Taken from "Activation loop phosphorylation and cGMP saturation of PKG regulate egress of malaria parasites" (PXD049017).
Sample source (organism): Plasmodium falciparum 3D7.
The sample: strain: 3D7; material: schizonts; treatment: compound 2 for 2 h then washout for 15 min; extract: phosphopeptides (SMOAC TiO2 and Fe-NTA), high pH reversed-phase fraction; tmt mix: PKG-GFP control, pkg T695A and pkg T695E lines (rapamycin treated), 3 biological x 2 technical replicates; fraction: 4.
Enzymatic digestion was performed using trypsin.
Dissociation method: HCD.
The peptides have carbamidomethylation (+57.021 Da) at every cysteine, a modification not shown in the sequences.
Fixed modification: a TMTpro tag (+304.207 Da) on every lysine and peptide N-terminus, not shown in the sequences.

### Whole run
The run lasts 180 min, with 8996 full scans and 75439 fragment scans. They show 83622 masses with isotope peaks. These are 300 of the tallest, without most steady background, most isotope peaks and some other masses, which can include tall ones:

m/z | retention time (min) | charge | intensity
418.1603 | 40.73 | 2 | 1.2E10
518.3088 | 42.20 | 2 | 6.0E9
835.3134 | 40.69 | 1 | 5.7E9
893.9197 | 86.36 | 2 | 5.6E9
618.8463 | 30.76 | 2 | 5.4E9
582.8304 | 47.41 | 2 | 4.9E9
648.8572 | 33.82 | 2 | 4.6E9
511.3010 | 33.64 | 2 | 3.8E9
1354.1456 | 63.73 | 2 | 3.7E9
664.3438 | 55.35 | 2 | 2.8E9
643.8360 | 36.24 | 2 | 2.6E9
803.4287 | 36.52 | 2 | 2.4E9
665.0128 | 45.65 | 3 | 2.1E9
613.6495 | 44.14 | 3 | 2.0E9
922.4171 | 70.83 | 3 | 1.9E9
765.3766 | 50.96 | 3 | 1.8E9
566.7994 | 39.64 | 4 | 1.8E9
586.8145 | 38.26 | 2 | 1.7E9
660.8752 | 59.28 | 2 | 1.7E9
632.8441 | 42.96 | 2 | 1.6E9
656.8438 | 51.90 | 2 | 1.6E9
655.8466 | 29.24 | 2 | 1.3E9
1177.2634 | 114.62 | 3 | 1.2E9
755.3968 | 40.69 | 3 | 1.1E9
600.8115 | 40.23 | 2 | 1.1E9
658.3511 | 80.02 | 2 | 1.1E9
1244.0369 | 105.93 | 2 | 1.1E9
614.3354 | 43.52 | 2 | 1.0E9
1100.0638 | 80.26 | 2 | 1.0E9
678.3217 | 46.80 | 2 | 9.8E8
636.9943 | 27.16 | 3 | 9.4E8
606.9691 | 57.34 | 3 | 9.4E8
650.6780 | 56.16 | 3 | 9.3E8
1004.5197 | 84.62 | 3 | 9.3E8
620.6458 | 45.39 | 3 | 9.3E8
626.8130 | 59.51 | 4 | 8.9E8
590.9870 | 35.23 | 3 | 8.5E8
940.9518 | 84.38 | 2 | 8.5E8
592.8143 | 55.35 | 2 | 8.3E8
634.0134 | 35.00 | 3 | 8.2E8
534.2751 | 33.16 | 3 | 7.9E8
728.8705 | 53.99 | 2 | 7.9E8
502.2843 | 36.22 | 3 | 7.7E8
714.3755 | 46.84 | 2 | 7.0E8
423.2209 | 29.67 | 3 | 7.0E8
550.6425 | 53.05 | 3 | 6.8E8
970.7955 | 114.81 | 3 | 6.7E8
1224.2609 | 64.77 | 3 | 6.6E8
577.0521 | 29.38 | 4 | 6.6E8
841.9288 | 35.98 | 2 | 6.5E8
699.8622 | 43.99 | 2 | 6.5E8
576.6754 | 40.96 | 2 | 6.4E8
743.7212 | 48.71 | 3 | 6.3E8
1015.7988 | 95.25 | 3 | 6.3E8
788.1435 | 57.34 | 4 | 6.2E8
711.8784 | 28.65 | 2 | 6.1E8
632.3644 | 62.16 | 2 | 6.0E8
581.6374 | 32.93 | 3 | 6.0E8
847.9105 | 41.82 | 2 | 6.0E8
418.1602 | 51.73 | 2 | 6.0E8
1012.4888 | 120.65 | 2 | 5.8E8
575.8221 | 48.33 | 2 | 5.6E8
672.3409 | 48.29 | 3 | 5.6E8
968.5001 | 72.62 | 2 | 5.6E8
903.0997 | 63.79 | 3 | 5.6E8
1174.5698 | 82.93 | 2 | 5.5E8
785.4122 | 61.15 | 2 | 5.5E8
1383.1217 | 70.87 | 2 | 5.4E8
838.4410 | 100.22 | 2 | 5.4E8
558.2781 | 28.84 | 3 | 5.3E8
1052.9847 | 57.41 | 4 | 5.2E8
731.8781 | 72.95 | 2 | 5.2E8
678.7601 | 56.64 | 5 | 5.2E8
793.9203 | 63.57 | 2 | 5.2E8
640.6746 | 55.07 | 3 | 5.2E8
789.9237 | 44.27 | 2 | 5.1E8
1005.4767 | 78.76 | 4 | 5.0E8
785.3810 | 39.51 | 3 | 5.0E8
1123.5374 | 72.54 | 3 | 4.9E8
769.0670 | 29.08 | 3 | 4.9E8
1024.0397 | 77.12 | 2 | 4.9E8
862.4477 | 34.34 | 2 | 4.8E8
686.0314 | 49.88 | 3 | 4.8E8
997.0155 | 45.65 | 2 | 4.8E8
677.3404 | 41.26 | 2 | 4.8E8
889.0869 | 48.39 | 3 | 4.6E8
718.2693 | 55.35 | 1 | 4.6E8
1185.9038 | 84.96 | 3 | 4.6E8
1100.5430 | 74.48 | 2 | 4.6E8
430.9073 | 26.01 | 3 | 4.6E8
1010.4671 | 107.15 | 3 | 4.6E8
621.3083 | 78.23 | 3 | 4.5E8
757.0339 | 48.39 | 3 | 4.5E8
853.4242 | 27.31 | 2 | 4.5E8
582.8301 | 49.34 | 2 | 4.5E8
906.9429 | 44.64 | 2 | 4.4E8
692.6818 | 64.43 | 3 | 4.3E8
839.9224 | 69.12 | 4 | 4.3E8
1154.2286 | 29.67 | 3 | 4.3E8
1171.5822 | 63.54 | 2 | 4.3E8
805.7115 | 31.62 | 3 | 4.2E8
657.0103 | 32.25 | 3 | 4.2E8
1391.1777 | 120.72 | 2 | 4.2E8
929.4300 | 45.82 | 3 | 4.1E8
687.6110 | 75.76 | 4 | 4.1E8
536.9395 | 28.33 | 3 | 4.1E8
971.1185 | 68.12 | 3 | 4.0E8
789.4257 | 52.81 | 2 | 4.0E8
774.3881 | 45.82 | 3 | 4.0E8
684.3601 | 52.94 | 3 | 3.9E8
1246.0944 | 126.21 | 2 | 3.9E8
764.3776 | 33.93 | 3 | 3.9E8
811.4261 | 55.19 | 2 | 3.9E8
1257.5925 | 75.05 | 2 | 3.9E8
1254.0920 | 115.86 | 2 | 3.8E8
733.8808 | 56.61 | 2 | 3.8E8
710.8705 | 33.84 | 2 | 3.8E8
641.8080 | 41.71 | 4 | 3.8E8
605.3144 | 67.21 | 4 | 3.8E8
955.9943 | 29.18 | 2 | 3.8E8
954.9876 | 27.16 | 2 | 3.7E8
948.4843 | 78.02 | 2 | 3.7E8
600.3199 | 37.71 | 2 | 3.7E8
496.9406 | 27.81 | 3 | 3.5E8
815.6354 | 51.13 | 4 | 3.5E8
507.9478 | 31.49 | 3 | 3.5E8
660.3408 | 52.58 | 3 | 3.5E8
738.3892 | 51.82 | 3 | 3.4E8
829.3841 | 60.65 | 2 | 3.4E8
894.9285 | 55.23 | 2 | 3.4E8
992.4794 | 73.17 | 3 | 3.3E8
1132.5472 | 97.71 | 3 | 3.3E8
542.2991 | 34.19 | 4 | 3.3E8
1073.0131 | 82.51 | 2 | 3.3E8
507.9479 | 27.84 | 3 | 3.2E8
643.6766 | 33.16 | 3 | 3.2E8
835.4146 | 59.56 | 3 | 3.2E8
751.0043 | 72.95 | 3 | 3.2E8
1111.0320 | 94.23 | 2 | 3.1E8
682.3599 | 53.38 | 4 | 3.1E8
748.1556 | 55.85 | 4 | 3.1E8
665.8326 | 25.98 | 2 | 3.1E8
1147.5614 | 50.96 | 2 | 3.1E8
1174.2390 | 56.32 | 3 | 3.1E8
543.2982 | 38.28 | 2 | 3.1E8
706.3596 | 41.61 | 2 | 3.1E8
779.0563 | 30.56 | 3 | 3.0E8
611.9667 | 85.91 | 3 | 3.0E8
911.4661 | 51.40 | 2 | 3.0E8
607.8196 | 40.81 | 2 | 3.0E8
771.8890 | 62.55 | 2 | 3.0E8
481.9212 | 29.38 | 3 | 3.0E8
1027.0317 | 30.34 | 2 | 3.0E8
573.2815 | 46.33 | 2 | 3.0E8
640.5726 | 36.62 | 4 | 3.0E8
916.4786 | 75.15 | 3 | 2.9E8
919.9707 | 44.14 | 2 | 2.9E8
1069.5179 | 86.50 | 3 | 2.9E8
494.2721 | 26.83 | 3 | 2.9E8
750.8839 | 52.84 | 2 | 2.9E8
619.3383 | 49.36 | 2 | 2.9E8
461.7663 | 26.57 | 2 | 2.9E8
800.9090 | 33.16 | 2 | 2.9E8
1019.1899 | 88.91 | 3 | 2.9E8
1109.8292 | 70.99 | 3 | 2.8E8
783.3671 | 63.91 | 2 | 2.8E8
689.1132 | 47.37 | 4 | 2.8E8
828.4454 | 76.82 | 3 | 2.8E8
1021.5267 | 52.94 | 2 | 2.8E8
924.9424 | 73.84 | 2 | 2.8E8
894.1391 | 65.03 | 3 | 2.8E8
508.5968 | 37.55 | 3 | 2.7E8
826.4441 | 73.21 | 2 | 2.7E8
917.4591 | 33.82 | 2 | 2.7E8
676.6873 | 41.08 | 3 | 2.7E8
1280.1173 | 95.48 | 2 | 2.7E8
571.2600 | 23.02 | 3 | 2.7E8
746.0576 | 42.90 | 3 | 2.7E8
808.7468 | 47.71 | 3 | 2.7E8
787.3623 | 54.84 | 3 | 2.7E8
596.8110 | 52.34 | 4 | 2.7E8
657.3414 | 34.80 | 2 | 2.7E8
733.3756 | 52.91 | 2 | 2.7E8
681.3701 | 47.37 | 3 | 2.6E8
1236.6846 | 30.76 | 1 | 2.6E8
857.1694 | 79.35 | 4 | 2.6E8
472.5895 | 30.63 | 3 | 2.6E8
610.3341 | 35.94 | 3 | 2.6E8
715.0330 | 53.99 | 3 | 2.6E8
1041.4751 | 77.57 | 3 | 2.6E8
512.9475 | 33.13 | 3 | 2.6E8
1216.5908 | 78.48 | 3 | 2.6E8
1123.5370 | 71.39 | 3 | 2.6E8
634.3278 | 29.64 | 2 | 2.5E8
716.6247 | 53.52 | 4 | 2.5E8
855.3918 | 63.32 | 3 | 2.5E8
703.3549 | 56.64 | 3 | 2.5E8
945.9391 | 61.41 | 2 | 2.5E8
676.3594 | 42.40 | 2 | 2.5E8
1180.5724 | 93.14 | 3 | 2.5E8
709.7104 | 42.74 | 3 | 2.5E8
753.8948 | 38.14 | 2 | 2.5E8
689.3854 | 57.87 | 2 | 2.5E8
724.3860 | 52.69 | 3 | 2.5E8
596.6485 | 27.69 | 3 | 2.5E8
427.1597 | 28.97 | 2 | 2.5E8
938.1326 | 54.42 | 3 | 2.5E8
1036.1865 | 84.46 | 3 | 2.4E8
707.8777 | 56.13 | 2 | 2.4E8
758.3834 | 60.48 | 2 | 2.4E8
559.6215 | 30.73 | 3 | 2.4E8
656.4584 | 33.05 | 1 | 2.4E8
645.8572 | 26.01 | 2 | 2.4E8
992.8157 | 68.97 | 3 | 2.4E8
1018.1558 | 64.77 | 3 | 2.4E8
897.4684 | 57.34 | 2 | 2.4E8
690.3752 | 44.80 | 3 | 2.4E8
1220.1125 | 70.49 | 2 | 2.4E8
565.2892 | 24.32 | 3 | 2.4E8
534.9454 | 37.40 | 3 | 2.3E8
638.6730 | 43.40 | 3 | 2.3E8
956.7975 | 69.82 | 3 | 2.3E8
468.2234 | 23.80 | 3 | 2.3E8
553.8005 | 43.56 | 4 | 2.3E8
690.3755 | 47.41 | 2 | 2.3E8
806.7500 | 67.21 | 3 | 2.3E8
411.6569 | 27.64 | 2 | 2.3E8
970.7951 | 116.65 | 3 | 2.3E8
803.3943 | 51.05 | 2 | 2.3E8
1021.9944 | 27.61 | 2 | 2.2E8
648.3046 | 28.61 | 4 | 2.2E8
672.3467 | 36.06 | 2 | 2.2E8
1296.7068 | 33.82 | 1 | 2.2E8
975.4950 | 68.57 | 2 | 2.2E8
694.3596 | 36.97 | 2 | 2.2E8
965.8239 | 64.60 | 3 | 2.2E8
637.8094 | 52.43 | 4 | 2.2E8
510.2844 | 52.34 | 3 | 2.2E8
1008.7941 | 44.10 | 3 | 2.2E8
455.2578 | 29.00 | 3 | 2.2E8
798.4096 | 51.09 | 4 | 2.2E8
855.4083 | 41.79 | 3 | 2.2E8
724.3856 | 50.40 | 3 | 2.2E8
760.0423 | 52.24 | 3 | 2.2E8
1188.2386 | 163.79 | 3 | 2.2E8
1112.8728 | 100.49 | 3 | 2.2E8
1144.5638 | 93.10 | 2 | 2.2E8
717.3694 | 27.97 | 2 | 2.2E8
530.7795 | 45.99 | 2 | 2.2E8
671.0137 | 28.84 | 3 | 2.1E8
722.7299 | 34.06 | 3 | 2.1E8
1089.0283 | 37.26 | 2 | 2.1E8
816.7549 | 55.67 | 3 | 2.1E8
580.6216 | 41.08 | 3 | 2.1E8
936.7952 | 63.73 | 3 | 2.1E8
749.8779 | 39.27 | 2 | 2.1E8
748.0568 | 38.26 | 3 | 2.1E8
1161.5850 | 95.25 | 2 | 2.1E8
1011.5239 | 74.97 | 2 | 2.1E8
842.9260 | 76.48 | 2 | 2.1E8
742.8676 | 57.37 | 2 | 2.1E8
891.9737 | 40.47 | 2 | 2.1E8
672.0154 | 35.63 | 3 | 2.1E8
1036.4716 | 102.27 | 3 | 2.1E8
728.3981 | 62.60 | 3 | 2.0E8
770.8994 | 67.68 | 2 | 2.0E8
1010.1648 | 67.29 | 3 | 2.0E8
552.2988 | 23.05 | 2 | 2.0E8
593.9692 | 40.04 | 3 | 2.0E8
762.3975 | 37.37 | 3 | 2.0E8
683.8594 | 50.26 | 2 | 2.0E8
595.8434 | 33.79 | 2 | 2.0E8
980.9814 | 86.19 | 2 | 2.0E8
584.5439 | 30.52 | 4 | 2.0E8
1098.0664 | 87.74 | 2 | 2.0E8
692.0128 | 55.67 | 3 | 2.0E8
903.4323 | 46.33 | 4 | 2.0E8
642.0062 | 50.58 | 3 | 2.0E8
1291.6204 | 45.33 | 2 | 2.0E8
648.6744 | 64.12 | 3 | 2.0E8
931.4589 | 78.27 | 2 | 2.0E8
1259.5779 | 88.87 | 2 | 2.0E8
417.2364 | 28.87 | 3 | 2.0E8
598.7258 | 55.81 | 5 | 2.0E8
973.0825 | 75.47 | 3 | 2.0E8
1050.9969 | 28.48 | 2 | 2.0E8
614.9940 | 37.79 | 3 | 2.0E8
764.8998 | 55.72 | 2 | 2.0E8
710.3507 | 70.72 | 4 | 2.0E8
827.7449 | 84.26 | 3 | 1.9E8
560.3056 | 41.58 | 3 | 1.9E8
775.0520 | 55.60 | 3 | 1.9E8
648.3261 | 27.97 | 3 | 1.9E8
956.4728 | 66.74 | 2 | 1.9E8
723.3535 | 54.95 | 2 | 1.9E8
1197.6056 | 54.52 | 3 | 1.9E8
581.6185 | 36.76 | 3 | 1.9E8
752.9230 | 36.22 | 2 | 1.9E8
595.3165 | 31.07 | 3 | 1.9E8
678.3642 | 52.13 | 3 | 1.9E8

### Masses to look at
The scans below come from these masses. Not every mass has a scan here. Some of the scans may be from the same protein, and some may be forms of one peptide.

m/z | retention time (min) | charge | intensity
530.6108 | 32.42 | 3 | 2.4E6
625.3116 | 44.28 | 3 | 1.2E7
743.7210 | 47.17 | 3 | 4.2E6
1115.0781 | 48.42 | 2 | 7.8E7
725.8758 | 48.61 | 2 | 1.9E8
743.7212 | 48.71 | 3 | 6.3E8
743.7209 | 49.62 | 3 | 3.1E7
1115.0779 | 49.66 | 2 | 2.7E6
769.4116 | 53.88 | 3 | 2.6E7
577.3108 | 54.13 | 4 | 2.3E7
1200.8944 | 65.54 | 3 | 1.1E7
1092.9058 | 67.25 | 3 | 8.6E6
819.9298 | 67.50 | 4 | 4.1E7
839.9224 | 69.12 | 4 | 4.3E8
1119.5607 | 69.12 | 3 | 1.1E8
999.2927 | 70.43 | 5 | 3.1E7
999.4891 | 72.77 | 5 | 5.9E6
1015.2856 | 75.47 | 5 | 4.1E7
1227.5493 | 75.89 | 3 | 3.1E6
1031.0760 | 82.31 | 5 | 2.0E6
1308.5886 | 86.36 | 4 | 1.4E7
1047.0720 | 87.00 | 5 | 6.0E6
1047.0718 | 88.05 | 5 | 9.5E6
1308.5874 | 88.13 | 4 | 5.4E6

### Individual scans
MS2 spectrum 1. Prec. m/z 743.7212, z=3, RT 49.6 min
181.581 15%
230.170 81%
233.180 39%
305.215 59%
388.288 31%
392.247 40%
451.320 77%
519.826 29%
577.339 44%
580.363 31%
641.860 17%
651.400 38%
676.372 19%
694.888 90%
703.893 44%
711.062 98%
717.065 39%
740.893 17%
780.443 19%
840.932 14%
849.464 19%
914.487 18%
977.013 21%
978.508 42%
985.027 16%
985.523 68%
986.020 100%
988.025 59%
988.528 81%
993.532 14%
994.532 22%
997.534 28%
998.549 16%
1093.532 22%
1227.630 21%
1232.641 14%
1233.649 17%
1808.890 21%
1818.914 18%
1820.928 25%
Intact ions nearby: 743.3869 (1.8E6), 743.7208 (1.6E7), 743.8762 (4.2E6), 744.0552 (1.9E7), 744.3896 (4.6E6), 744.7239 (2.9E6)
Ranked matches:
1. SVKDDES[Phospho]EAEK	0.99
Source protein: RNA-binding protein musashi, putative (PF3D7_0916700, Q8I2Y5)
Ion assignments:
305.215: cleaved tag
392.247: b1
451.320: y1
519.826: b4(2+)
577.339: b5(2+)
580.363: y2
641.860: b6(2+)
651.400: y3
676.372: b7-H3PO4(2+)
711.062: prec-H3PO4(3+)
740.893: b8-H3PO4(2+)
780.443: y4
840.932: b10-H3PO4(2+)
849.464: y5-H3PO4
978.508: y6-H3PO4
1093.532: y7-H3PO4

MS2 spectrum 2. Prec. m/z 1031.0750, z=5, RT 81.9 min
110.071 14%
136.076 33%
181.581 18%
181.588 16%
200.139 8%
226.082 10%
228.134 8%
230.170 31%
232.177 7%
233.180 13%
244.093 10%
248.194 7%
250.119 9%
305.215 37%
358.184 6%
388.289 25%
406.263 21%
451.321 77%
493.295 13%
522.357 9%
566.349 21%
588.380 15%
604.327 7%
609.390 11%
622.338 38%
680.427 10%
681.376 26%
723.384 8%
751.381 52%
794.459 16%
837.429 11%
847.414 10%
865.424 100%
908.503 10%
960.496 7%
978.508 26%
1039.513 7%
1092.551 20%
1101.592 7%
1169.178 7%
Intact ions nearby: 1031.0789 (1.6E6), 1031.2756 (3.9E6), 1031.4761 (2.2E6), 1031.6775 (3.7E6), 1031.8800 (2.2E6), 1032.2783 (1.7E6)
Ranked matches:
1. TSEENINYNS[Phospho]NNS[Phospho]NENSVQDKKS[Phospho]VEEHNIDDK	0.15
2. TSEENINYNS[Phospho]NNSNENS[Phospho]VQDKKS[Phospho]VEEHNIDDK	0.15
3. TSEENINYNS[Phospho]NNS[Phospho]NENS[Phospho]VQDKKSVEEHNIDDK	0.15
4. TSEENINYNSNNS[Phospho]NENS[Phospho]VQDKKS[Phospho]VEEHNIDDK	0.15
The fragments leave the site open.
Source protein: RNA-binding protein musashi, putative (PF3D7_0916700, Q8I2Y5), if the peptide is right
Ion assignments (first sequence):
110.071: immonium H
136.076: immonium Y
200.139: internal NI-CO
226.082: internal EN-H2O
228.134: internal NI
244.093: internal EN
305.215: cleaved tag
406.263: b1
451.321: y1
493.295: b2
566.349: y2
604.327: b3-H2O
622.338: b3
681.376: y3
723.384: a4
751.381: b4
794.459: y4
837.429: a5
847.414: b5-H2O
865.424: b5
908.503: y5
960.496: b6-H2O
978.508: b6
1092.551: b7

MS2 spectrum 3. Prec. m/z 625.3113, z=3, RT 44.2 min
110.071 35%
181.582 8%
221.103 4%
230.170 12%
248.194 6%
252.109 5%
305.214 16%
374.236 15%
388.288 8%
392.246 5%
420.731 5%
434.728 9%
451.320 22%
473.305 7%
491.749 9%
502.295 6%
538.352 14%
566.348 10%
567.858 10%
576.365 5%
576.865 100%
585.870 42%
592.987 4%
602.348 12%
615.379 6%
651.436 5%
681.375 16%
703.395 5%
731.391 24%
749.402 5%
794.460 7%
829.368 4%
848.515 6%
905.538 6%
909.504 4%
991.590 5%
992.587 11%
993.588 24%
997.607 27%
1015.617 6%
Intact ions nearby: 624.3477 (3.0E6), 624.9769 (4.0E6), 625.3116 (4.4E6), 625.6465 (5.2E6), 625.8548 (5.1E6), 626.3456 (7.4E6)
Ranked matches:
1. S[Phospho]VEEHNIDDK	0.99
Source protein: RNA-binding protein musashi, putative (PF3D7_0916700, Q8I2Y5)
Ion assignments:
110.071: immonium H
305.214: cleaved tag
434.728: b5-H3PO4(2+)
451.320: y1
473.305: b2-H3PO4
491.749: b6-H3PO4(2+)
566.348: y2
602.348: b3-H3PO4
681.375: y3
731.391: b4-H3PO4
794.460: y4
829.368: b4

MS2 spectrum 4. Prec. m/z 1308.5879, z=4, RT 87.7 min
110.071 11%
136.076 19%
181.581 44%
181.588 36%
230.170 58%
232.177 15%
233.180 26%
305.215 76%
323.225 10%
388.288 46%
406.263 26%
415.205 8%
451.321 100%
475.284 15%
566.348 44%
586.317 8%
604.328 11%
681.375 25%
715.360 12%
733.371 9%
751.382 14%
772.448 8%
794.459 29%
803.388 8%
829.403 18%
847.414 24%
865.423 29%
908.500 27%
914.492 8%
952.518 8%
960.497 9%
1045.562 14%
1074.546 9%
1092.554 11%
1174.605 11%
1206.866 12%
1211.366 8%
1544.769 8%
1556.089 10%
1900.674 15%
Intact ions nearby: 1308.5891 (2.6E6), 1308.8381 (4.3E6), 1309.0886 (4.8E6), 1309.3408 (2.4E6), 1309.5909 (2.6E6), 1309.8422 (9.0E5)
Ranked matches:
1. TSEENINYNS[Phospho]NNS[Phospho]NENS[Phospho]VQDKKS[Phospho]VEEHNIDDK	0.20
2. TSEENINY[Phospho]NS[Phospho]NNS[Phospho]NENSVQDKKS[Phospho]VEEHNIDDK	0.10
3. TSEENINY[Phospho]NS[Phospho]NNSNENS[Phospho]VQDKKS[Phospho]VEEHNIDDK	0.10
4. TSEENINY[Phospho]NSNNS[Phospho]NENS[Phospho]VQDKKS[Phospho]VEEHNIDDK	0.10
The fragments leave the site open.
Source protein: RNA-binding protein musashi, putative (PF3D7_0916700, Q8I2Y5), if the peptide is right
Ion assignments (first sequence):
110.071: immonium H
136.076: immonium Y
305.215: cleaved tag
406.263: b1
451.321: y1
475.284: b2-H2O
566.348: y2
604.328: b3-H2O
681.375: y3
733.371: b4-H2O
751.382: b4
794.459: y4
847.414: b5-H2O
865.423: b5
908.500: y5
952.518: y11-H3PO4(2+)
960.497: b6-H2O
1045.562: y6
1074.546: b7-H2O
1092.554: b7
1174.605: y7

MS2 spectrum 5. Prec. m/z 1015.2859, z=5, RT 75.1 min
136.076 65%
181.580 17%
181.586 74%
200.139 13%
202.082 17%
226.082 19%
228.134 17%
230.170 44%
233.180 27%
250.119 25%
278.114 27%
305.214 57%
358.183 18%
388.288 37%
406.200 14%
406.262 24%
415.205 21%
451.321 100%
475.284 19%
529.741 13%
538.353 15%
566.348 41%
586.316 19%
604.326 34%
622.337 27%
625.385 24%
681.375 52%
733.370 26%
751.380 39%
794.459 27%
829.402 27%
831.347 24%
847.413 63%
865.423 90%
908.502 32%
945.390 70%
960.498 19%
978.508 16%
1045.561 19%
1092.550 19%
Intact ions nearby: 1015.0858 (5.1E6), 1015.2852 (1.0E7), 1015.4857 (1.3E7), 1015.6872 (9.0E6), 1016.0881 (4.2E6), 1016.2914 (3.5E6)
Ranked matches:
1. TSEENINYNS[Phospho]NNSNENSVQDKKS[Phospho]VEEHNIDDK isolated at M+1	0.10
2. TSEENINYNS[Phospho]NNS[Phospho]NENSVQDKKSVEEHNIDDK isolated at M+1	0.10
3. TSEENINYNS[Phospho]NNSNENS[Phospho]VQDKKSVEEHNIDDK isolated at M+1	0.10
4. TSEENINYNSNNS[Phospho]NENSVQDKKS[Phospho]VEEHNIDDK isolated at M+1	0.10
The fragments leave the site open.
Source protein: RNA-binding protein musashi, putative (PF3D7_0916700, Q8I2Y5), if the peptide is right
Ion assignments (first sequence):
136.076: immonium Y
200.139: internal NI-CO
202.082: internal NS
228.134: internal NI
250.119: internal NY-CO
278.114: internal NY
305.214: cleaved tag
406.262: b1
451.321: y1
475.284: b2-H2O
566.348: y2
604.326: b3-H2O
622.337: b3
681.375: y3
733.370: b4-H2O
751.380: b4
794.459: y4
847.413: b5-H2O
865.423: b5
908.502: y5
960.498: b6-H2O
978.508: b6
1045.561: y6
1092.550: b7

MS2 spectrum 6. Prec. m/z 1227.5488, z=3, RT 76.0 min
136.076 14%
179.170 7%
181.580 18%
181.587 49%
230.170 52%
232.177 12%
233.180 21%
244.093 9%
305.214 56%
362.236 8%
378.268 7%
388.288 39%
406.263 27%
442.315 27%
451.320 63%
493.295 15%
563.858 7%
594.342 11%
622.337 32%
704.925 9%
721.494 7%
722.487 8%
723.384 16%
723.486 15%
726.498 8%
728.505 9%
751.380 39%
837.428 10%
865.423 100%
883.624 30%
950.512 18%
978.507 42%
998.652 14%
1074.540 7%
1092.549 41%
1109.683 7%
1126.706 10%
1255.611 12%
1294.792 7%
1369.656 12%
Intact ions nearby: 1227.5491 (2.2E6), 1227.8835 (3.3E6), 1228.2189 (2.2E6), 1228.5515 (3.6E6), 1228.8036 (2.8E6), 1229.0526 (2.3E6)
Ranked matches:
1. TSEENINYNS[Phospho]NNS[Phospho]NENS[Phospho]VQDKK	0.85
Source protein: RNA-binding protein musashi, putative (PF3D7_0916700, Q8I2Y5)
Ion assignments:
136.076: immonium Y
244.093: internal EN
305.214: cleaved tag
378.268: a1
406.263: b1
442.315: y2(2+)
451.320: y1
493.295: b2
563.858: y4(2+)
594.342: a3
622.337: b3
704.925: y7-H3PO4(2+)
723.384: a4
751.380: b4
837.428: a5
865.423: b5
883.624: y2
950.512: a6
978.507: b6
998.652: y3
1074.540: b7-H2O
1092.549: b7
1109.683: y4-NH3
1126.706: y4
1255.611: b8
1294.792: y6-H3PO4
1369.656: b9

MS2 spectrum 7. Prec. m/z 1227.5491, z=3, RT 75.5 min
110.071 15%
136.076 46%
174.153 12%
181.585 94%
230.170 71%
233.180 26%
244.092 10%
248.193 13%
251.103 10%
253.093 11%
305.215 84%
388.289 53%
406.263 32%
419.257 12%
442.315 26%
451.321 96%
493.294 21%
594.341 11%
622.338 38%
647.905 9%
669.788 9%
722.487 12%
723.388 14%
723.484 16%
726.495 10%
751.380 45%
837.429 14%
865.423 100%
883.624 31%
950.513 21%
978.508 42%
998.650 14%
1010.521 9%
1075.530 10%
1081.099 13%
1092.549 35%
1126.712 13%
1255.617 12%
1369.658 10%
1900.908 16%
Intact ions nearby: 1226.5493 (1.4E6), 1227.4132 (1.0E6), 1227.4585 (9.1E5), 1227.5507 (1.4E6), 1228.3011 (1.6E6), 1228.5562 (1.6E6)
Same precursor as scan 6 and at about the same time. Recurring here: scan 6's b7, b8, b9, y1, y2, y2(2+), y3 and y4.
Ranked matches:
1. TSEENINYNS[Phospho]NNS[Phospho]NENS[Phospho]VQDKK	0.85
Source protein: RNA-binding protein musashi, putative (PF3D7_0916700, Q8I2Y5)
Ion assignments:
136.076: immonium Y
244.092: internal EN
305.215: cleaved tag
406.263: b1
442.315: y2(2+)
451.321: y1
493.294: b2
594.341: a3
622.338: b3
647.905: y6-H3PO4(2+)
723.388: a4
751.380: b4
837.429: a5
865.423: b5
883.624: y2
950.513: a6
978.508: b6
998.650: y3
1075.530: b7-NH3
1092.549: b7
1126.712: y4
1255.617: b8
1369.658: b9

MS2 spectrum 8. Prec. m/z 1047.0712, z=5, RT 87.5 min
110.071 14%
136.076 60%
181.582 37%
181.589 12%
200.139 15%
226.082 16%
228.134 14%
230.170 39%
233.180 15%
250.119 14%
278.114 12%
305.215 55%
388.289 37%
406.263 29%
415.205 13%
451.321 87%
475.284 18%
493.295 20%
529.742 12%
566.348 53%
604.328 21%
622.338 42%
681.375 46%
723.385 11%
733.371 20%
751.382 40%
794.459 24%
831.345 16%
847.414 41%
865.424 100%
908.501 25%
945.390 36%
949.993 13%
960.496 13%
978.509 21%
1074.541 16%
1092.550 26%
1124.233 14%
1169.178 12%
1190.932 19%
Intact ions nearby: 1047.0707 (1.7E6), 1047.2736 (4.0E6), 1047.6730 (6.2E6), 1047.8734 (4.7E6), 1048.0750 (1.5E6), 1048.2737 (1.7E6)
Ranked matches:
1. TSEENINYNS[Phospho]NNS[Phospho]NENS[Phospho]VQDKKS[Phospho]VEEHNIDDK	0.25
2. TSEENINY[Phospho]NS[Phospho]NNS[Phospho]NENSVQDKKS[Phospho]VEEHNIDDK	0.10
3. TSEENINY[Phospho]NS[Phospho]NNS[Phospho]NENS[Phospho]VQDKKSVEEHNIDDK	0.10
4. TSEENINY[Phospho]NS[Phospho]NNSNENS[Phospho]VQDKKS[Phospho]VEEHNIDDK	0.10
The fragments leave the site open.
Source protein: RNA-binding protein musashi, putative (PF3D7_0916700, Q8I2Y5), if the peptide is right
Ion assignments (first sequence):
110.071: immonium H
136.076: immonium Y
200.139: internal NI-CO
228.134: internal NI
250.119: internal NY-CO
278.114: internal NY
305.215: cleaved tag
406.263: b1
451.321: y1
475.284: b2-H2O
493.295: b2
566.348: y2
604.328: b3-H2O
622.338: b3
681.375: y3
723.385: a4
733.371: b4-H2O
751.382: b4
794.459: y4
847.414: b5-H2O
865.424: b5
908.501: y5
960.496: b6-H2O
978.509: b6
1074.541: b7-H2O
1092.550: b7

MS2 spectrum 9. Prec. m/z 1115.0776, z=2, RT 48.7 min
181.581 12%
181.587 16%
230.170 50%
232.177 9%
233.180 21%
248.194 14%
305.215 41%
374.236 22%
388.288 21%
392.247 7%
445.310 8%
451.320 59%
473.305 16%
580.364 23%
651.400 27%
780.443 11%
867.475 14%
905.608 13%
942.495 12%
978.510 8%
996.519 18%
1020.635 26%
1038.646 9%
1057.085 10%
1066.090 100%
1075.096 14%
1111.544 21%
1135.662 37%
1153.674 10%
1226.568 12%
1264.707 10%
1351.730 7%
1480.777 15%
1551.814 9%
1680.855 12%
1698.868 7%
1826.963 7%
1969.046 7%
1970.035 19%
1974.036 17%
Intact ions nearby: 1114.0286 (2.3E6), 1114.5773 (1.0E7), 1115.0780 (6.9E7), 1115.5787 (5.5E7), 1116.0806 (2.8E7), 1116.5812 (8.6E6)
The same neutral mass as scan 1, in a different charge state. A modification may sit on another residue here, which would move the fragments between the two sites. Recurring here: that scan's y1, y2, y3 and y4.
Ranked matches:
1. S[Phospho]VKDDESEAEK	0.99
Source protein: RNA-binding protein musashi, putative (PF3D7_0916700, Q8I2Y5)
Ion assignments:
305.215: cleaved tag
451.320: y1
473.305: b2-H3PO4
580.364: y2
651.400: y3
780.443: y4
867.475: y5
905.608: b3-H3PO4
978.510: y6-H2O
996.519: y6
1020.635: b4-H3PO4
1066.090: prec-H3PO4(2+)
1111.544: y7
1135.662: b5-H3PO4
1226.568: y8
1264.707: b6-H3PO4
1351.730: b7-H3PO4
1480.777: b8-H3PO4
1551.814: b9-H3PO4
1680.855: b10-H3PO4

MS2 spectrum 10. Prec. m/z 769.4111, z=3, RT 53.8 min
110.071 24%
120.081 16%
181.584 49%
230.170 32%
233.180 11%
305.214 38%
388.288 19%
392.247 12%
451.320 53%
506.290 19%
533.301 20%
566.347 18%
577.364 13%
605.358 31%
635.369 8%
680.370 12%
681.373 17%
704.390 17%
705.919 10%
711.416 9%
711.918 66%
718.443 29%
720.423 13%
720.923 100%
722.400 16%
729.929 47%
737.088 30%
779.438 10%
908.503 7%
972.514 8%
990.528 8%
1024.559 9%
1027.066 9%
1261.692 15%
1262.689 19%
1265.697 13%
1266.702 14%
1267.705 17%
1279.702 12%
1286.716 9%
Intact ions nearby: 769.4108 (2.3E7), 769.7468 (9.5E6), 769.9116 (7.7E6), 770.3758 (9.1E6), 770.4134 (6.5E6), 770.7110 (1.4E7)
Against scan 3, this peptide measures about 432.30 Da heavier. Recurring here: that scan's y1, y2 and y3.
Ranked matches:
1. KS[Phospho]VEEHNIDDK	0.99
Source protein: RNA-binding protein musashi, putative (PF3D7_0916700, Q8I2Y5)
Ion assignments:
110.071: immonium H
305.214: cleaved tag
451.320: y1
566.347: y2
681.373: y3
908.503: y5

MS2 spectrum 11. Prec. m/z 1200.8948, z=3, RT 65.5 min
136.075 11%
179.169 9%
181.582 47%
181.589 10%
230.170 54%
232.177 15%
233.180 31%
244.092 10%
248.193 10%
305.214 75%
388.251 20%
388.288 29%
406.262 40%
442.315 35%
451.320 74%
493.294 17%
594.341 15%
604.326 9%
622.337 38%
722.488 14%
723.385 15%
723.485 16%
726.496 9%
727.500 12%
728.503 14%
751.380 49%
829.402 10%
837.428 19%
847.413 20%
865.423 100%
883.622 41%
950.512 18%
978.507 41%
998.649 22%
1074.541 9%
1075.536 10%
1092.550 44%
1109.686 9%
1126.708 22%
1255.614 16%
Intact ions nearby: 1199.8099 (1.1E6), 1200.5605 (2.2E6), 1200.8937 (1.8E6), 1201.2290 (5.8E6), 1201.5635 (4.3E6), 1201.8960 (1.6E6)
Ranked matches:
1. TSEENINYNS[Phospho]NNS[Phospho]NENSVQDKK	0.35
2. TSEENINYNS[Phospho]NNSNENS[Phospho]VQDKK	0.30
3. TSEENINYNSNNS[Phospho]NENS[Phospho]VQDKK	0.30
The fragments leave the site open.
Source protein: RNA-binding protein musashi, putative (PF3D7_0916700, Q8I2Y5)
Ion assignments (first sequence):
136.075: immonium Y
244.092: internal EN
305.214: cleaved tag
406.262: b1
442.315: y2(2+)
451.320: y1
493.294: b2
594.341: a3
604.326: b3-H2O
622.337: b3
723.385: a4
751.380: b4
837.428: a5
847.413: b5-H2O
865.423: b5
883.622: y2
950.512: a6
978.507: b6
998.649: y3
1074.541: b7-H2O
1075.536: b7-H2O iso1
1092.550: b7
1109.686: y4-NH3
1126.708: y4
1255.614: b8

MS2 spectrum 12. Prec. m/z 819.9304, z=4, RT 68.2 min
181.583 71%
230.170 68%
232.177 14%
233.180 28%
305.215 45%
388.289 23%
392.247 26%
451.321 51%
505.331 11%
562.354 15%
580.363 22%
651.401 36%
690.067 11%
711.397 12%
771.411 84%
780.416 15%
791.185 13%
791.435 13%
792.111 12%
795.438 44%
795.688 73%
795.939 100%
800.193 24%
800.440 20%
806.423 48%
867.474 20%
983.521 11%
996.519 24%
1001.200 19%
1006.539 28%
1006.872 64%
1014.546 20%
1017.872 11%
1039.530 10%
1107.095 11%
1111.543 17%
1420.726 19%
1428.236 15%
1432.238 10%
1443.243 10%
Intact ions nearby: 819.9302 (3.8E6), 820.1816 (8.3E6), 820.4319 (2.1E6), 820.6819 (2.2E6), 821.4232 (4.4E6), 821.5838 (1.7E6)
Relative to scan 1, the neutral mass is about 1047.55 Da heavier. Shared peaks include scan 1's b1, y1, y2 and y3.
Ranked matches:
1. SLGEDNKS[Phospho]VKDDESEAEK	0.99
Source protein: RNA-binding protein musashi, putative (PF3D7_0916700, Q8I2Y5)
Ion assignments:
305.215: cleaved tag
392.247: b1
451.321: y1
505.331: b2
562.354: b3
580.363: y2
651.401: y3
711.397: b8-H3PO4(2+)
795.438: prec-H3PO4(4+)
795.688: prec-H3PO4(4+) iso1
795.939: prec-H3PO4(4+) iso2
806.423: b5
867.474: y5
996.519: y6
1111.543: y7
1443.243: y17(2+)

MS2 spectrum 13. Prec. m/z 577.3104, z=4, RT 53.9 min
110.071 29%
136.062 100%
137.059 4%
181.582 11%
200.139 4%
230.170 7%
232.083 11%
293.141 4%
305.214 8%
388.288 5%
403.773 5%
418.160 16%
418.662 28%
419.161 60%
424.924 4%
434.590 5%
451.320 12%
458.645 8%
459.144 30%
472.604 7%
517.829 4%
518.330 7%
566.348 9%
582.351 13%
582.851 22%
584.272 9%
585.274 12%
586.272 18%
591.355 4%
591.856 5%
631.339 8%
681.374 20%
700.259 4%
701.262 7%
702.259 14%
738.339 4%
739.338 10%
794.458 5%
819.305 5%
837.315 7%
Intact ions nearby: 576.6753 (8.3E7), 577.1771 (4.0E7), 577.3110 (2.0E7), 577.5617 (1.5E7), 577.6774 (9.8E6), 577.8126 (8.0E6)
Same neutral mass as scan 10, at another charge and at about the same time. Recurring here: scan 10's y1, y2 and y3.
Ranked matches:
1. KS[Phospho]VEEHNIDDK	0.99
Source protein: RNA-binding protein musashi, putative (PF3D7_0916700, Q8I2Y5)
Ion assignments:
110.071: immonium H
305.214: cleaved tag
403.773: b2-H3PO4(2+)
451.320: y1
517.829: b4-H3PO4(2+)
566.348: y2
582.351: b5-H3PO4(2+)
631.339: b5(2+)
681.374: y3
794.458: y4

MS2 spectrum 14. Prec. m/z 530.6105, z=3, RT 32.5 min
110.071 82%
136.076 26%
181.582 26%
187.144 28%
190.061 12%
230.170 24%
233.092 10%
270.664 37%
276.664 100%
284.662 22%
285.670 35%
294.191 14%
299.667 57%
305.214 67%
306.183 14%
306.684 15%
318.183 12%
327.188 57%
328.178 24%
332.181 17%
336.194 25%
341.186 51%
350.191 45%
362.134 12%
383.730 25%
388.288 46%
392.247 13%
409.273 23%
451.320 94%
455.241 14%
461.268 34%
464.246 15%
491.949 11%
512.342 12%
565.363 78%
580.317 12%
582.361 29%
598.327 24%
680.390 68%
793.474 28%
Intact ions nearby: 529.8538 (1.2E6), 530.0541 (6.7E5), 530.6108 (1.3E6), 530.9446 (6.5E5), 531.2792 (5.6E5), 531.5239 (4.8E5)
Ranked matches:
1. SS[Phospho]HTLDNK	0.85
Source protein: RNA-binding protein musashi, putative (PF3D7_0916700, Q8I2Y5)
Ion assignments:
110.071: immonium H
299.667: b3-H3PO4(2+)
305.214: cleaved tag
350.191: b4-H3PO4(2+)
392.247: b1
451.320: y1
461.268: b2-H3PO4
464.246: b6-H3PO4(2+)
565.363: y2
598.327: b3-H3PO4
680.390: y3
793.474: y4

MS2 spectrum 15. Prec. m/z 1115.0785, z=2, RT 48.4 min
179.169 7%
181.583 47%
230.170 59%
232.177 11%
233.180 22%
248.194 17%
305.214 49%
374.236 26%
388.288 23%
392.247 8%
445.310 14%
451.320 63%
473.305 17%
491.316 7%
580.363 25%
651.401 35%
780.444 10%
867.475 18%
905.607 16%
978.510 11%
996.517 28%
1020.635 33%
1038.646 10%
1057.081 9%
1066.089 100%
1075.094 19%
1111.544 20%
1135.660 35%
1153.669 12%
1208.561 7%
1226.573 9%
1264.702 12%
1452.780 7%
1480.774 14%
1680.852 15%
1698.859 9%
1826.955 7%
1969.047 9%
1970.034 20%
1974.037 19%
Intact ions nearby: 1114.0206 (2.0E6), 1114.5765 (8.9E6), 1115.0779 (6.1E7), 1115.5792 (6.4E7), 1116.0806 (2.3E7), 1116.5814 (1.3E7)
The same neutral mass as scan 1, at another charge. A modification may sit on another residue here, which would move the fragments between the two sites. Shared peaks include that scan's y1, y2, y3 and y4.
Ranked matches:
1. S[Phospho]VKDDESEAEK	0.99
Source protein: RNA-binding protein musashi, putative (PF3D7_0916700, Q8I2Y5)
Ion assignments:
305.214: cleaved tag
451.320: y1
473.305: b2-H3PO4
580.363: y2
651.401: y3
780.444: y4
867.475: y5
905.607: b3-H3PO4
978.510: y6-H2O
996.517: y6
1020.635: b4-H3PO4
1066.089: prec-H3PO4(2+)
1111.544: y7
1135.660: b5-H3PO4
1208.561: y8-H2O
1226.573: y8
1264.702: b6-H3PO4
1480.774: b8-H3PO4
1680.852: b10-H3PO4

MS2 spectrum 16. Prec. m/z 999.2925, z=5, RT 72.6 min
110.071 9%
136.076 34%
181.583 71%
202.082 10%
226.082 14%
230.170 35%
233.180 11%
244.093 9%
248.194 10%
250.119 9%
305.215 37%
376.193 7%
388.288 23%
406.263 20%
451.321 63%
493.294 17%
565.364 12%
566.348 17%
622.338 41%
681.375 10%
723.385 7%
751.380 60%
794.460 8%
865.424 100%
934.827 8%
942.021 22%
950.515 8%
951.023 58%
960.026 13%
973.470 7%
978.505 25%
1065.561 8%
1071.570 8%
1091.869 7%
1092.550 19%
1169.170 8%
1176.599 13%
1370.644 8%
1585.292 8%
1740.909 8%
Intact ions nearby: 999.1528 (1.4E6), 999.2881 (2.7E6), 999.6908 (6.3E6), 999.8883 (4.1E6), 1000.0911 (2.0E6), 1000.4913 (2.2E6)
Ranked matches:
1. TSEENINYNS[Phospho]NNSNENSVQDKKSVEEHNIDDK isolated at M+1	0.20
2. TSEENINYNSNNS[Phospho]NENSVQDKKSVEEHNIDDK isolated at M+1	0.20
3. TSEENINYNSNNSNENS[Phospho]VQDKKSVEEHNIDDK isolated at M+1	0.20
4. TSEENINYNSNNSNENSVQDKKS[Phospho]VEEHNIDDK isolated at M+1	0.20
The fragments leave the site open.
Source protein: RNA-binding protein musashi, putative (PF3D7_0916700, Q8I2Y5), if the peptide is right
Ion assignments (first sequence):
110.071: immonium H
136.076: immonium Y
202.082: internal NS
226.082: internal EN-H2O
244.093: internal EN
305.215: cleaved tag
406.263: b1
451.321: y1
493.294: b2
566.348: y2
622.338: b3
681.375: y3
723.385: a4
751.380: b4
794.460: y4
865.424: b5
950.515: a6
978.505: b6
1092.550: b7
1169.170: y12-NH3(2+)

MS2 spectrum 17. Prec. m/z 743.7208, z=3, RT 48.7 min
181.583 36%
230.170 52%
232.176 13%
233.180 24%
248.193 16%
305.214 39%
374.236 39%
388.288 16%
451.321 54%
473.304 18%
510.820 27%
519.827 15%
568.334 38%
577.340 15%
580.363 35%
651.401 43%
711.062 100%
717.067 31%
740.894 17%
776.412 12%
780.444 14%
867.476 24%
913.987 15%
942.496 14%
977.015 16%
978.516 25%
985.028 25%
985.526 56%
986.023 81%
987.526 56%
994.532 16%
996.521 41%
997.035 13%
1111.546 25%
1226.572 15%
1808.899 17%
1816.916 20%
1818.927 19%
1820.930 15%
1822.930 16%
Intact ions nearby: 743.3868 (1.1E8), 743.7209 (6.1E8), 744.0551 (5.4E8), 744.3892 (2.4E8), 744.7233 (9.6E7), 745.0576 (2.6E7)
Same neutral mass as scan 9, in a different charge state and at about the same time. The peaks in common include that scan's y1, y2, y3, y4, y5, y6, y7 and y8.
Ranked matches:
1. S[Phospho]VKDDESEAEK	0.99
Source protein: RNA-binding protein musashi, putative (PF3D7_0916700, Q8I2Y5)
Ion assignments:
305.214: cleaved tag
451.321: y1
473.304: b2-H3PO4
510.820: b4-H3PO4(2+)
568.334: b5-H3PO4(2+)
580.363: y2
651.401: y3
711.062: prec-H3PO4(3+)
740.894: b8-H3PO4(2+)
776.412: b9-H3PO4(2+)
780.444: y4
867.476: y5
978.516: y6-H2O
996.521: y6
1111.546: y7
1226.572: y8

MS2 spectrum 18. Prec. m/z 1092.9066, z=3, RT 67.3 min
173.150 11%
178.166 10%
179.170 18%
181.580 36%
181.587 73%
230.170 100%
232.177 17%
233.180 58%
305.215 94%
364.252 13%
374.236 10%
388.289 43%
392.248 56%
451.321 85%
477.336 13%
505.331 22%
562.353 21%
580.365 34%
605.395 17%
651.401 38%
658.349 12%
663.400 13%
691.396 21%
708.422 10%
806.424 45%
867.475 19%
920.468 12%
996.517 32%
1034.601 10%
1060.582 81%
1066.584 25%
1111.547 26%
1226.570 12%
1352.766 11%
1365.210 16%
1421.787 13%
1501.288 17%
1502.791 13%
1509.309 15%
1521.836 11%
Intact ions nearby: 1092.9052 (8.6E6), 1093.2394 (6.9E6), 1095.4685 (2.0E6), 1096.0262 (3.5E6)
The same neutral mass as scan 12, in a different charge state. The peaks in common include that scan's b3, b5, y1, y2, y3, y5, y6 and y7.
Ranked matches:
1. SLGEDNKS[Phospho]VKDDESEAEK	0.99
Source protein: RNA-binding protein musashi, putative (PF3D7_0916700, Q8I2Y5)
Ion assignments:
305.215: cleaved tag
364.252: a1
392.248: b1
451.321: y1
477.336: a2
505.331: b2
562.353: b3
580.365: y2
651.401: y3
663.400: a4
691.396: b4
806.424: b5
867.475: y5
920.468: b6
996.517: y6
1034.601: b11-H3PO4(2+)
1111.547: y7
1226.570: y8
1352.766: b7
1421.787: b8-H3PO4

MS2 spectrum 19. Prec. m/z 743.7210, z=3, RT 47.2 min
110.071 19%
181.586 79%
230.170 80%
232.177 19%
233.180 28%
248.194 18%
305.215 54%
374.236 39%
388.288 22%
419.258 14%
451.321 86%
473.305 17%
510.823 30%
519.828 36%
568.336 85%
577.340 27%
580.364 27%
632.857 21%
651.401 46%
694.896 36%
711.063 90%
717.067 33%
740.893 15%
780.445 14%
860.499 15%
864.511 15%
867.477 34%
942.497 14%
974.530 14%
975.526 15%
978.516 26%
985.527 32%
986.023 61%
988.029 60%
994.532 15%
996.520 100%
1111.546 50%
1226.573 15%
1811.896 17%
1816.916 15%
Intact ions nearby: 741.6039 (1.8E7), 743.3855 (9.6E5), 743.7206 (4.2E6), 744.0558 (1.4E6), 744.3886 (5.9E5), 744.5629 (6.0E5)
The same neutral mass as scan 9, in a different charge state, but 2 min earlier. Recurring here: scan 9's y1, y2, y3, y4, y5, y6, y7 and y8.
Ranked matches:
1. S[Phospho]VKDDESEAEK	0.99
Source protein: RNA-binding protein musashi, putative (PF3D7_0916700, Q8I2Y5)
Ion assignments:
305.215: cleaved tag
451.321: y1
473.305: b2-H3PO4
510.823: b4-H3PO4(2+)
568.336: b5-H3PO4(2+)
580.364: y2
632.857: b6-H3PO4(2+)
651.401: y3
711.063: prec-H3PO4(3+)
740.893: b8-H3PO4(2+)
780.445: y4
867.477: y5
978.516: y6-H2O
996.520: y6
1111.546: y7
1226.573: y8

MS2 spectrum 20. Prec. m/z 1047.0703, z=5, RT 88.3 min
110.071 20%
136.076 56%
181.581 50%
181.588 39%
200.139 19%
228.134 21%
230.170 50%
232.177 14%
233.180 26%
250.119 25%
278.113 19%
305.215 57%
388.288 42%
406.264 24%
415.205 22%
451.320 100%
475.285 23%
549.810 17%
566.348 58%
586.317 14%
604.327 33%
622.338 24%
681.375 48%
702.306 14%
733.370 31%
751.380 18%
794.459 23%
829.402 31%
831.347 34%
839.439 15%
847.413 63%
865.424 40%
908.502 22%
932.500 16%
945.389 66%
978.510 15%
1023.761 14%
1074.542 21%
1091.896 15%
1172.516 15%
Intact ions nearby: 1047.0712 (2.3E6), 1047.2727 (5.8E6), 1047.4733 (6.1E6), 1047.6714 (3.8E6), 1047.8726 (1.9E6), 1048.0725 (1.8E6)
Ranked matches:
1. TS[Phospho]EENINYNS[Phospho]NNS[Phospho]NENSVQDKKS[Phospho]VEEHNIDDK	0.15
2. TS[Phospho]EENINYNS[Phospho]NNSNENS[Phospho]VQDKKS[Phospho]VEEHNIDDK	0.15
3. TS[Phospho]EENINYNS[Phospho]NNS[Phospho]NENS[Phospho]VQDKKSVEEHNIDDK	0.15
4. TS[Phospho]EENINYNSNNS[Phospho]NENS[Phospho]VQDKKS[Phospho]VEEHNIDDK	0.15
The fragments leave the site open.
Source protein: RNA-binding protein musashi, putative (PF3D7_0916700, Q8I2Y5), if the peptide is right
Ion assignments (first sequence):
110.071: immonium H
136.076: immonium Y
200.139: internal NI-CO
228.134: internal NI
250.119: internal NY-CO
278.113: internal NY
305.215: cleaved tag
406.264: b1
451.320: y1
475.285: b2-H3PO4
566.348: y2
604.327: b3-H3PO4
681.375: y3
702.306: b3
733.370: b4-H3PO4
794.459: y4
831.347: b4
847.413: b5-H3PO4
908.502: y5
945.389: b5
1074.542: b7-H3PO4
1172.516: b7

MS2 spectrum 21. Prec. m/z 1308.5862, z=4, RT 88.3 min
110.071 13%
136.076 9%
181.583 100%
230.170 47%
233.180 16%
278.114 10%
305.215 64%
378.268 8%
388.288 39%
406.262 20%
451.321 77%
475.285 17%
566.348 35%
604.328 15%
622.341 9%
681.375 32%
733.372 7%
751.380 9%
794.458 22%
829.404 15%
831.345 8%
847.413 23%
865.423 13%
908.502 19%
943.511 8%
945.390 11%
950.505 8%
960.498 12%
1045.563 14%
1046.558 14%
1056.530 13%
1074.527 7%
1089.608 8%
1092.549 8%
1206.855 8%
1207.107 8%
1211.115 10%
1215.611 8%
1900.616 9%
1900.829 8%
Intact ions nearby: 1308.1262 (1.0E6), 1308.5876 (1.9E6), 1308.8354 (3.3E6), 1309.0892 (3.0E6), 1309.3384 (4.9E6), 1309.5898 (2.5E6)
Ranked matches:
1. TS[Phospho]EENINYNS[Phospho]NNS[Phospho]NENSVQDKKS[Phospho]VEEHNIDDK	0.15
2. TS[Phospho]EENINYNS[Phospho]NNSNENS[Phospho]VQDKKS[Phospho]VEEHNIDDK	0.15
3. TS[Phospho]EENINYNSNNS[Phospho]NENS[Phospho]VQDKKS[Phospho]VEEHNIDDK	0.15
4. TS[Phospho]EENINYNS[Phospho]NNS[Phospho]NENS[Phospho]VQDKKSVEEHNIDDK	0.15
The fragments leave the site open.
Source protein: RNA-binding protein musashi, putative (PF3D7_0916700, Q8I2Y5), if the peptide is right
Ion assignments (first sequence):
110.071: immonium H
136.076: immonium Y
278.114: internal NY
305.215: cleaved tag
378.268: a1
406.262: b1
451.321: y1
475.285: b2-H3PO4
566.348: y2
604.328: b3-H3PO4
681.375: y3
733.372: b4-H3PO4
794.458: y4
831.345: b4
847.413: b5-H3PO4
908.502: y5
945.390: b5
960.498: b6-H3PO4
1045.563: y6
1046.558: y6 iso1

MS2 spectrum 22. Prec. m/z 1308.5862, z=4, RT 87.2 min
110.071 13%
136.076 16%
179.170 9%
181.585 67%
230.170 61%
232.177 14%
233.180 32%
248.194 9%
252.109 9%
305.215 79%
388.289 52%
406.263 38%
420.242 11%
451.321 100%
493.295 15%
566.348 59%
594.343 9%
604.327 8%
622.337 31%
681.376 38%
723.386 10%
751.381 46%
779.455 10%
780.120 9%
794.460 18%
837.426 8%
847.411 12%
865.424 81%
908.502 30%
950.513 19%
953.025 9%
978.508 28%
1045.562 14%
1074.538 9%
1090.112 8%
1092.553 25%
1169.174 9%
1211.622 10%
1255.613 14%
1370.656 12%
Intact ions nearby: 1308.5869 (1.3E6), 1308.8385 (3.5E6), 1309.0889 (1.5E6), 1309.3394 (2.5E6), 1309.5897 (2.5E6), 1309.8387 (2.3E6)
Against scan 7, this peptide measures about 1550.69 Da heavier. Recurring here: that scan's b2, b3, b4, b5, b6, b7, b8 and y1.
Ranked matches:
1. TSEENINYNS[Phospho]NNS[Phospho]NENS[Phospho]VQDKKS[Phospho]VEEHNIDDK	0.65
Source protein: RNA-binding protein musashi, putative (PF3D7_0916700, Q8I2Y5), if the peptide is right
Ion assignments:
110.071: immonium H
136.076: immonium Y
252.109: internal HN
305.215: cleaved tag
406.263: b1
451.321: y1
493.295: b2
566.348: y2
594.343: a3
604.327: b3-H2O
622.337: b3
681.376: y3
723.386: a4
751.381: b4
794.460: y4
837.426: a5
847.411: b5-H2O
865.424: b5
908.502: y5
950.513: a6
978.508: b6
1045.562: y6
1074.538: b7-H2O
1092.553: b7
1255.613: b8

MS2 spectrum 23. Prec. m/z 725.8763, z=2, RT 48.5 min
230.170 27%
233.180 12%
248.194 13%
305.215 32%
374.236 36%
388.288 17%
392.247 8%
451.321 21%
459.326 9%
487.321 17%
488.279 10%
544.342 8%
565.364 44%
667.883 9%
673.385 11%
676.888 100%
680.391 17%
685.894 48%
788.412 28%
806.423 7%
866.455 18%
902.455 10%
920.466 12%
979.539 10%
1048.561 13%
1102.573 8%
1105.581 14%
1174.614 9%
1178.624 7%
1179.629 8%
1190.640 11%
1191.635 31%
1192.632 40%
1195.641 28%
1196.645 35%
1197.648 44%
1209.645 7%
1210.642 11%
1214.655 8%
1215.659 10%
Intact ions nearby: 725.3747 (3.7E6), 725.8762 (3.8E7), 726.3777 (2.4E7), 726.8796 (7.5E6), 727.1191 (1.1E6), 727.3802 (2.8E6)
Ranked matches:
1. S[Phospho]LGEDNK	0.99
Source protein: RNA-binding protein musashi, putative (PF3D7_0916700, Q8I2Y5)
Ion assignments:
305.215: cleaved tag
451.321: y1
487.321: b2-H3PO4
544.342: b3-H3PO4
565.364: y2
673.385: b4-H3PO4
676.888: prec-H3PO4(2+)
680.391: y3
788.412: b5-H3PO4
866.455: y5
902.455: b6-H3PO4
979.539: y6

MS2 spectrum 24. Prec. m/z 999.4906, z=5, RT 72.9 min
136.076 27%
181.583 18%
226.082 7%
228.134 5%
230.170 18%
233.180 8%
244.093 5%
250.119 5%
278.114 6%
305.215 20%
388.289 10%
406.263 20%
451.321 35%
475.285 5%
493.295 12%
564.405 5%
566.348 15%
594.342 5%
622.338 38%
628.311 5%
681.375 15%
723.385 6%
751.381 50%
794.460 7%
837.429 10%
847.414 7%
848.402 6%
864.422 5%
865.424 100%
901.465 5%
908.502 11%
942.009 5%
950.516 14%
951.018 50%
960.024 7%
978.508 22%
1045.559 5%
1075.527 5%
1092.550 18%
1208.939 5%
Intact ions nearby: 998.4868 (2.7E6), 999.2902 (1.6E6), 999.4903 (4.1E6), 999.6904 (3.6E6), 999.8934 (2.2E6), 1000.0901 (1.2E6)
Ranked matches:
1. TSEENINYNSNNSNENSVQDKKS[Phospho]VEEHNIDDK isolated at M+2	0.15
2. TSEENINYNSNNS[Phospho]NENSVQDKKSVEEHNIDDK isolated at M+2	0.15
3. TSEENINYNSNNSNENS[Phospho]VQDKKSVEEHNIDDK isolated at M+2	0.15
4. TSEENINYNS[Phospho]NNSNENSVQDKKSVEEHNIDDK isolated at M+2	0.15
The fragments leave the site open.
Source protein: RNA-binding protein musashi, putative (PF3D7_0916700, Q8I2Y5), if the peptide is right
Ion assignments (first sequence):
136.076: immonium Y
226.082: internal EN-H2O
228.134: internal NI
244.093: internal EN
250.119: internal NY-CO
278.114: internal NY
305.215: cleaved tag
406.263: b1
451.321: y1
475.285: b2-H2O
493.295: b2
566.348: y2
594.342: a3
622.338: b3
681.375: y3
723.385: a4
751.381: b4
794.460: y4
837.429: a5
847.414: b5-H2O
848.402: b5-NH3
865.424: b5
908.502: y5
950.516: a6
978.508: b6
1045.559: y6
1075.527: b7-NH3
1092.550: b7

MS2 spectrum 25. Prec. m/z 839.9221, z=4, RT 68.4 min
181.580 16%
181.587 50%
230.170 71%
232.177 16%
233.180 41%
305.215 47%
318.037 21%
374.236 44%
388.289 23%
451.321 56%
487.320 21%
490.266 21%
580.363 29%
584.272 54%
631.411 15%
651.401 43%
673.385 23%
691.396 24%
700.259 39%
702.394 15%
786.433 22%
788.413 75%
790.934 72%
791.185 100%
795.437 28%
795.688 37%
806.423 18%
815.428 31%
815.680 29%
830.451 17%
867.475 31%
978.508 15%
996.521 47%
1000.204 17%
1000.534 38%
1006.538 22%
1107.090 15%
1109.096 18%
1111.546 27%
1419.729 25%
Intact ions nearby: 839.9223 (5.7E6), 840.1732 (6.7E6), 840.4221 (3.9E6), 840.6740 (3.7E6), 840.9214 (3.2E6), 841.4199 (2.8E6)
Against scan 18, this peptide measures about 79.96 Da heavier. Recurring here: scan 18's y1, y2, y3, y5, y6 and y7.
Ranked matches:
1. S[Phospho]LGEDNKS[Phospho]VKDDESEAEK	0.99
Source protein: RNA-binding protein musashi, putative (PF3D7_0916700, Q8I2Y5)
Ion assignments:
305.215: cleaved tag
451.321: y1
487.320: b2-H3PO4
580.363: y2
651.401: y3
673.385: b4-H3PO4
788.413: b5-H3PO4
815.428: prec-H3PO4(4+)
815.680: prec-H3PO4(4+) iso1
867.475: y5
978.508: y6-H2O
996.521: y6
1111.546: y7

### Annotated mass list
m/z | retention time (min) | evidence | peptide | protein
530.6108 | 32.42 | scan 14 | SS[Phospho]HTLDNK | RNA-binding protein musashi, putative (Q8I2Y5)
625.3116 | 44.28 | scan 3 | S[Phospho]VEEHNIDDK | RNA-binding protein musashi, putative (Q8I2Y5)
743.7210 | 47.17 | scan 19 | S[Phospho]VKDDESEAEK | RNA-binding protein musashi, putative (Q8I2Y5)
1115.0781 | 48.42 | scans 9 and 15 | S[Phospho]VKDDESEAEK | RNA-binding protein musashi, putative (Q8I2Y5)
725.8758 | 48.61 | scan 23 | S[Phospho]LGEDNK | RNA-binding protein musashi, putative (Q8I2Y5)
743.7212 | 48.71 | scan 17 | S[Phospho]VKDDESEAEK | RNA-binding protein musashi, putative (Q8I2Y5)
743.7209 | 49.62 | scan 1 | SVKDDES[Phospho]EAEK | RNA-binding protein musashi, putative (Q8I2Y5)
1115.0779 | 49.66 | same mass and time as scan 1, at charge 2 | SVKDDES[Phospho]EAEK | RNA-binding protein musashi, putative (Q8I2Y5)
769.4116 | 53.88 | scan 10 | KS[Phospho]VEEHNIDDK | RNA-binding protein musashi, putative (Q8I2Y5)
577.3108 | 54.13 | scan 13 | KS[Phospho]VEEHNIDDK | RNA-binding protein musashi, putative (Q8I2Y5)
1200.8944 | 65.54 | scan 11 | TSEENINYNS[Phospho]NNS[Phospho]NENSVQDKK (site uncertain) | RNA-binding protein musashi, putative (Q8I2Y5)
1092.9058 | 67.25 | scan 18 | SLGEDNKS[Phospho]VKDDESEAEK | RNA-binding protein musashi, putative (Q8I2Y5)
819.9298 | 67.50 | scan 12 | SLGEDNKS[Phospho]VKDDESEAEK | RNA-binding protein musashi, putative (Q8I2Y5)
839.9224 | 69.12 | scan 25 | S[Phospho]LGEDNKS[Phospho]VKDDESEAEK | RNA-binding protein musashi, putative (Q8I2Y5)
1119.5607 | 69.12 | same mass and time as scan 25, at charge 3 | S[Phospho]LGEDNKS[Phospho]VKDDESEAEK | RNA-binding protein musashi, putative (Q8I2Y5)
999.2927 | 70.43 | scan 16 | TSEENINYNS[Phospho]NNSNENSVQDKKSVEEHNIDDK isolated at M+1 (only a guess) | RNA-binding protein musashi, putative (Q8I2Y5), if the peptide is right
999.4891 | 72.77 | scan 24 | TSEENINYNSNNSNENSVQDKKS[Phospho]VEEHNIDDK isolated at M+2 (only a guess) | RNA-binding protein musashi, putative (Q8I2Y5), if the peptide is right
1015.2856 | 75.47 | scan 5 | TSEENINYNS[Phospho]NNSNENSVQDKKS[Phospho]VEEHNIDDK isolated at M+1 (only a guess) | RNA-binding protein musashi, putative (Q8I2Y5), if the peptide is right
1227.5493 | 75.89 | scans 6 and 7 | TSEENINYNS[Phospho]NNS[Phospho]NENS[Phospho]VQDKK | RNA-binding protein musashi, putative (Q8I2Y5)
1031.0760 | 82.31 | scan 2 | TSEENINYNS[Phospho]NNS[Phospho]NENSVQDKKS[Phospho]VEEHNIDDK (only a guess) | RNA-binding protein musashi, putative (Q8I2Y5), if the peptide is right
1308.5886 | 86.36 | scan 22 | TSEENINYNS[Phospho]NNS[Phospho]NENS[Phospho]VQDKKS[Phospho]VEEHNIDDK (uncertain) | RNA-binding protein musashi, putative (Q8I2Y5), if the peptide is right
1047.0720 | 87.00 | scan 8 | TSEENINYNS[Phospho]NNS[Phospho]NENS[Phospho]VQDKKS[Phospho]VEEHNIDDK (only a guess) | RNA-binding protein musashi, putative (Q8I2Y5), if the peptide is right
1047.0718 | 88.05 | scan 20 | TS[Phospho]EENINYNS[Phospho]NNS[Phospho]NENSVQDKKS[Phospho]VEEHNIDDK (only a guess) | RNA-binding protein musashi, putative (Q8I2Y5), if the peptide is right
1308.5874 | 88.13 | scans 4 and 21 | TSEENINYNS[Phospho]NNS[Phospho]NENS[Phospho]VQDKKS[Phospho]VEEHNIDDK (only a guess) | RNA-binding protein musashi, putative (Q8I2Y5), if the peptide is right

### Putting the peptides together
- Scans 1, 3, 6, 7, 9, 10, 11, 12, 13, 14, 15, 17, 18, 19, 23 and 25: 7 peptides of RNA-binding protein musashi, putative (PF3D7_0916700, Q8I2Y5). These scans cover residues 2-33, 82-99 and 200-207 of its 388 residues. Scans 2, 4, 5, 8, 16, 20, 21, 22 and 24 may belong here too.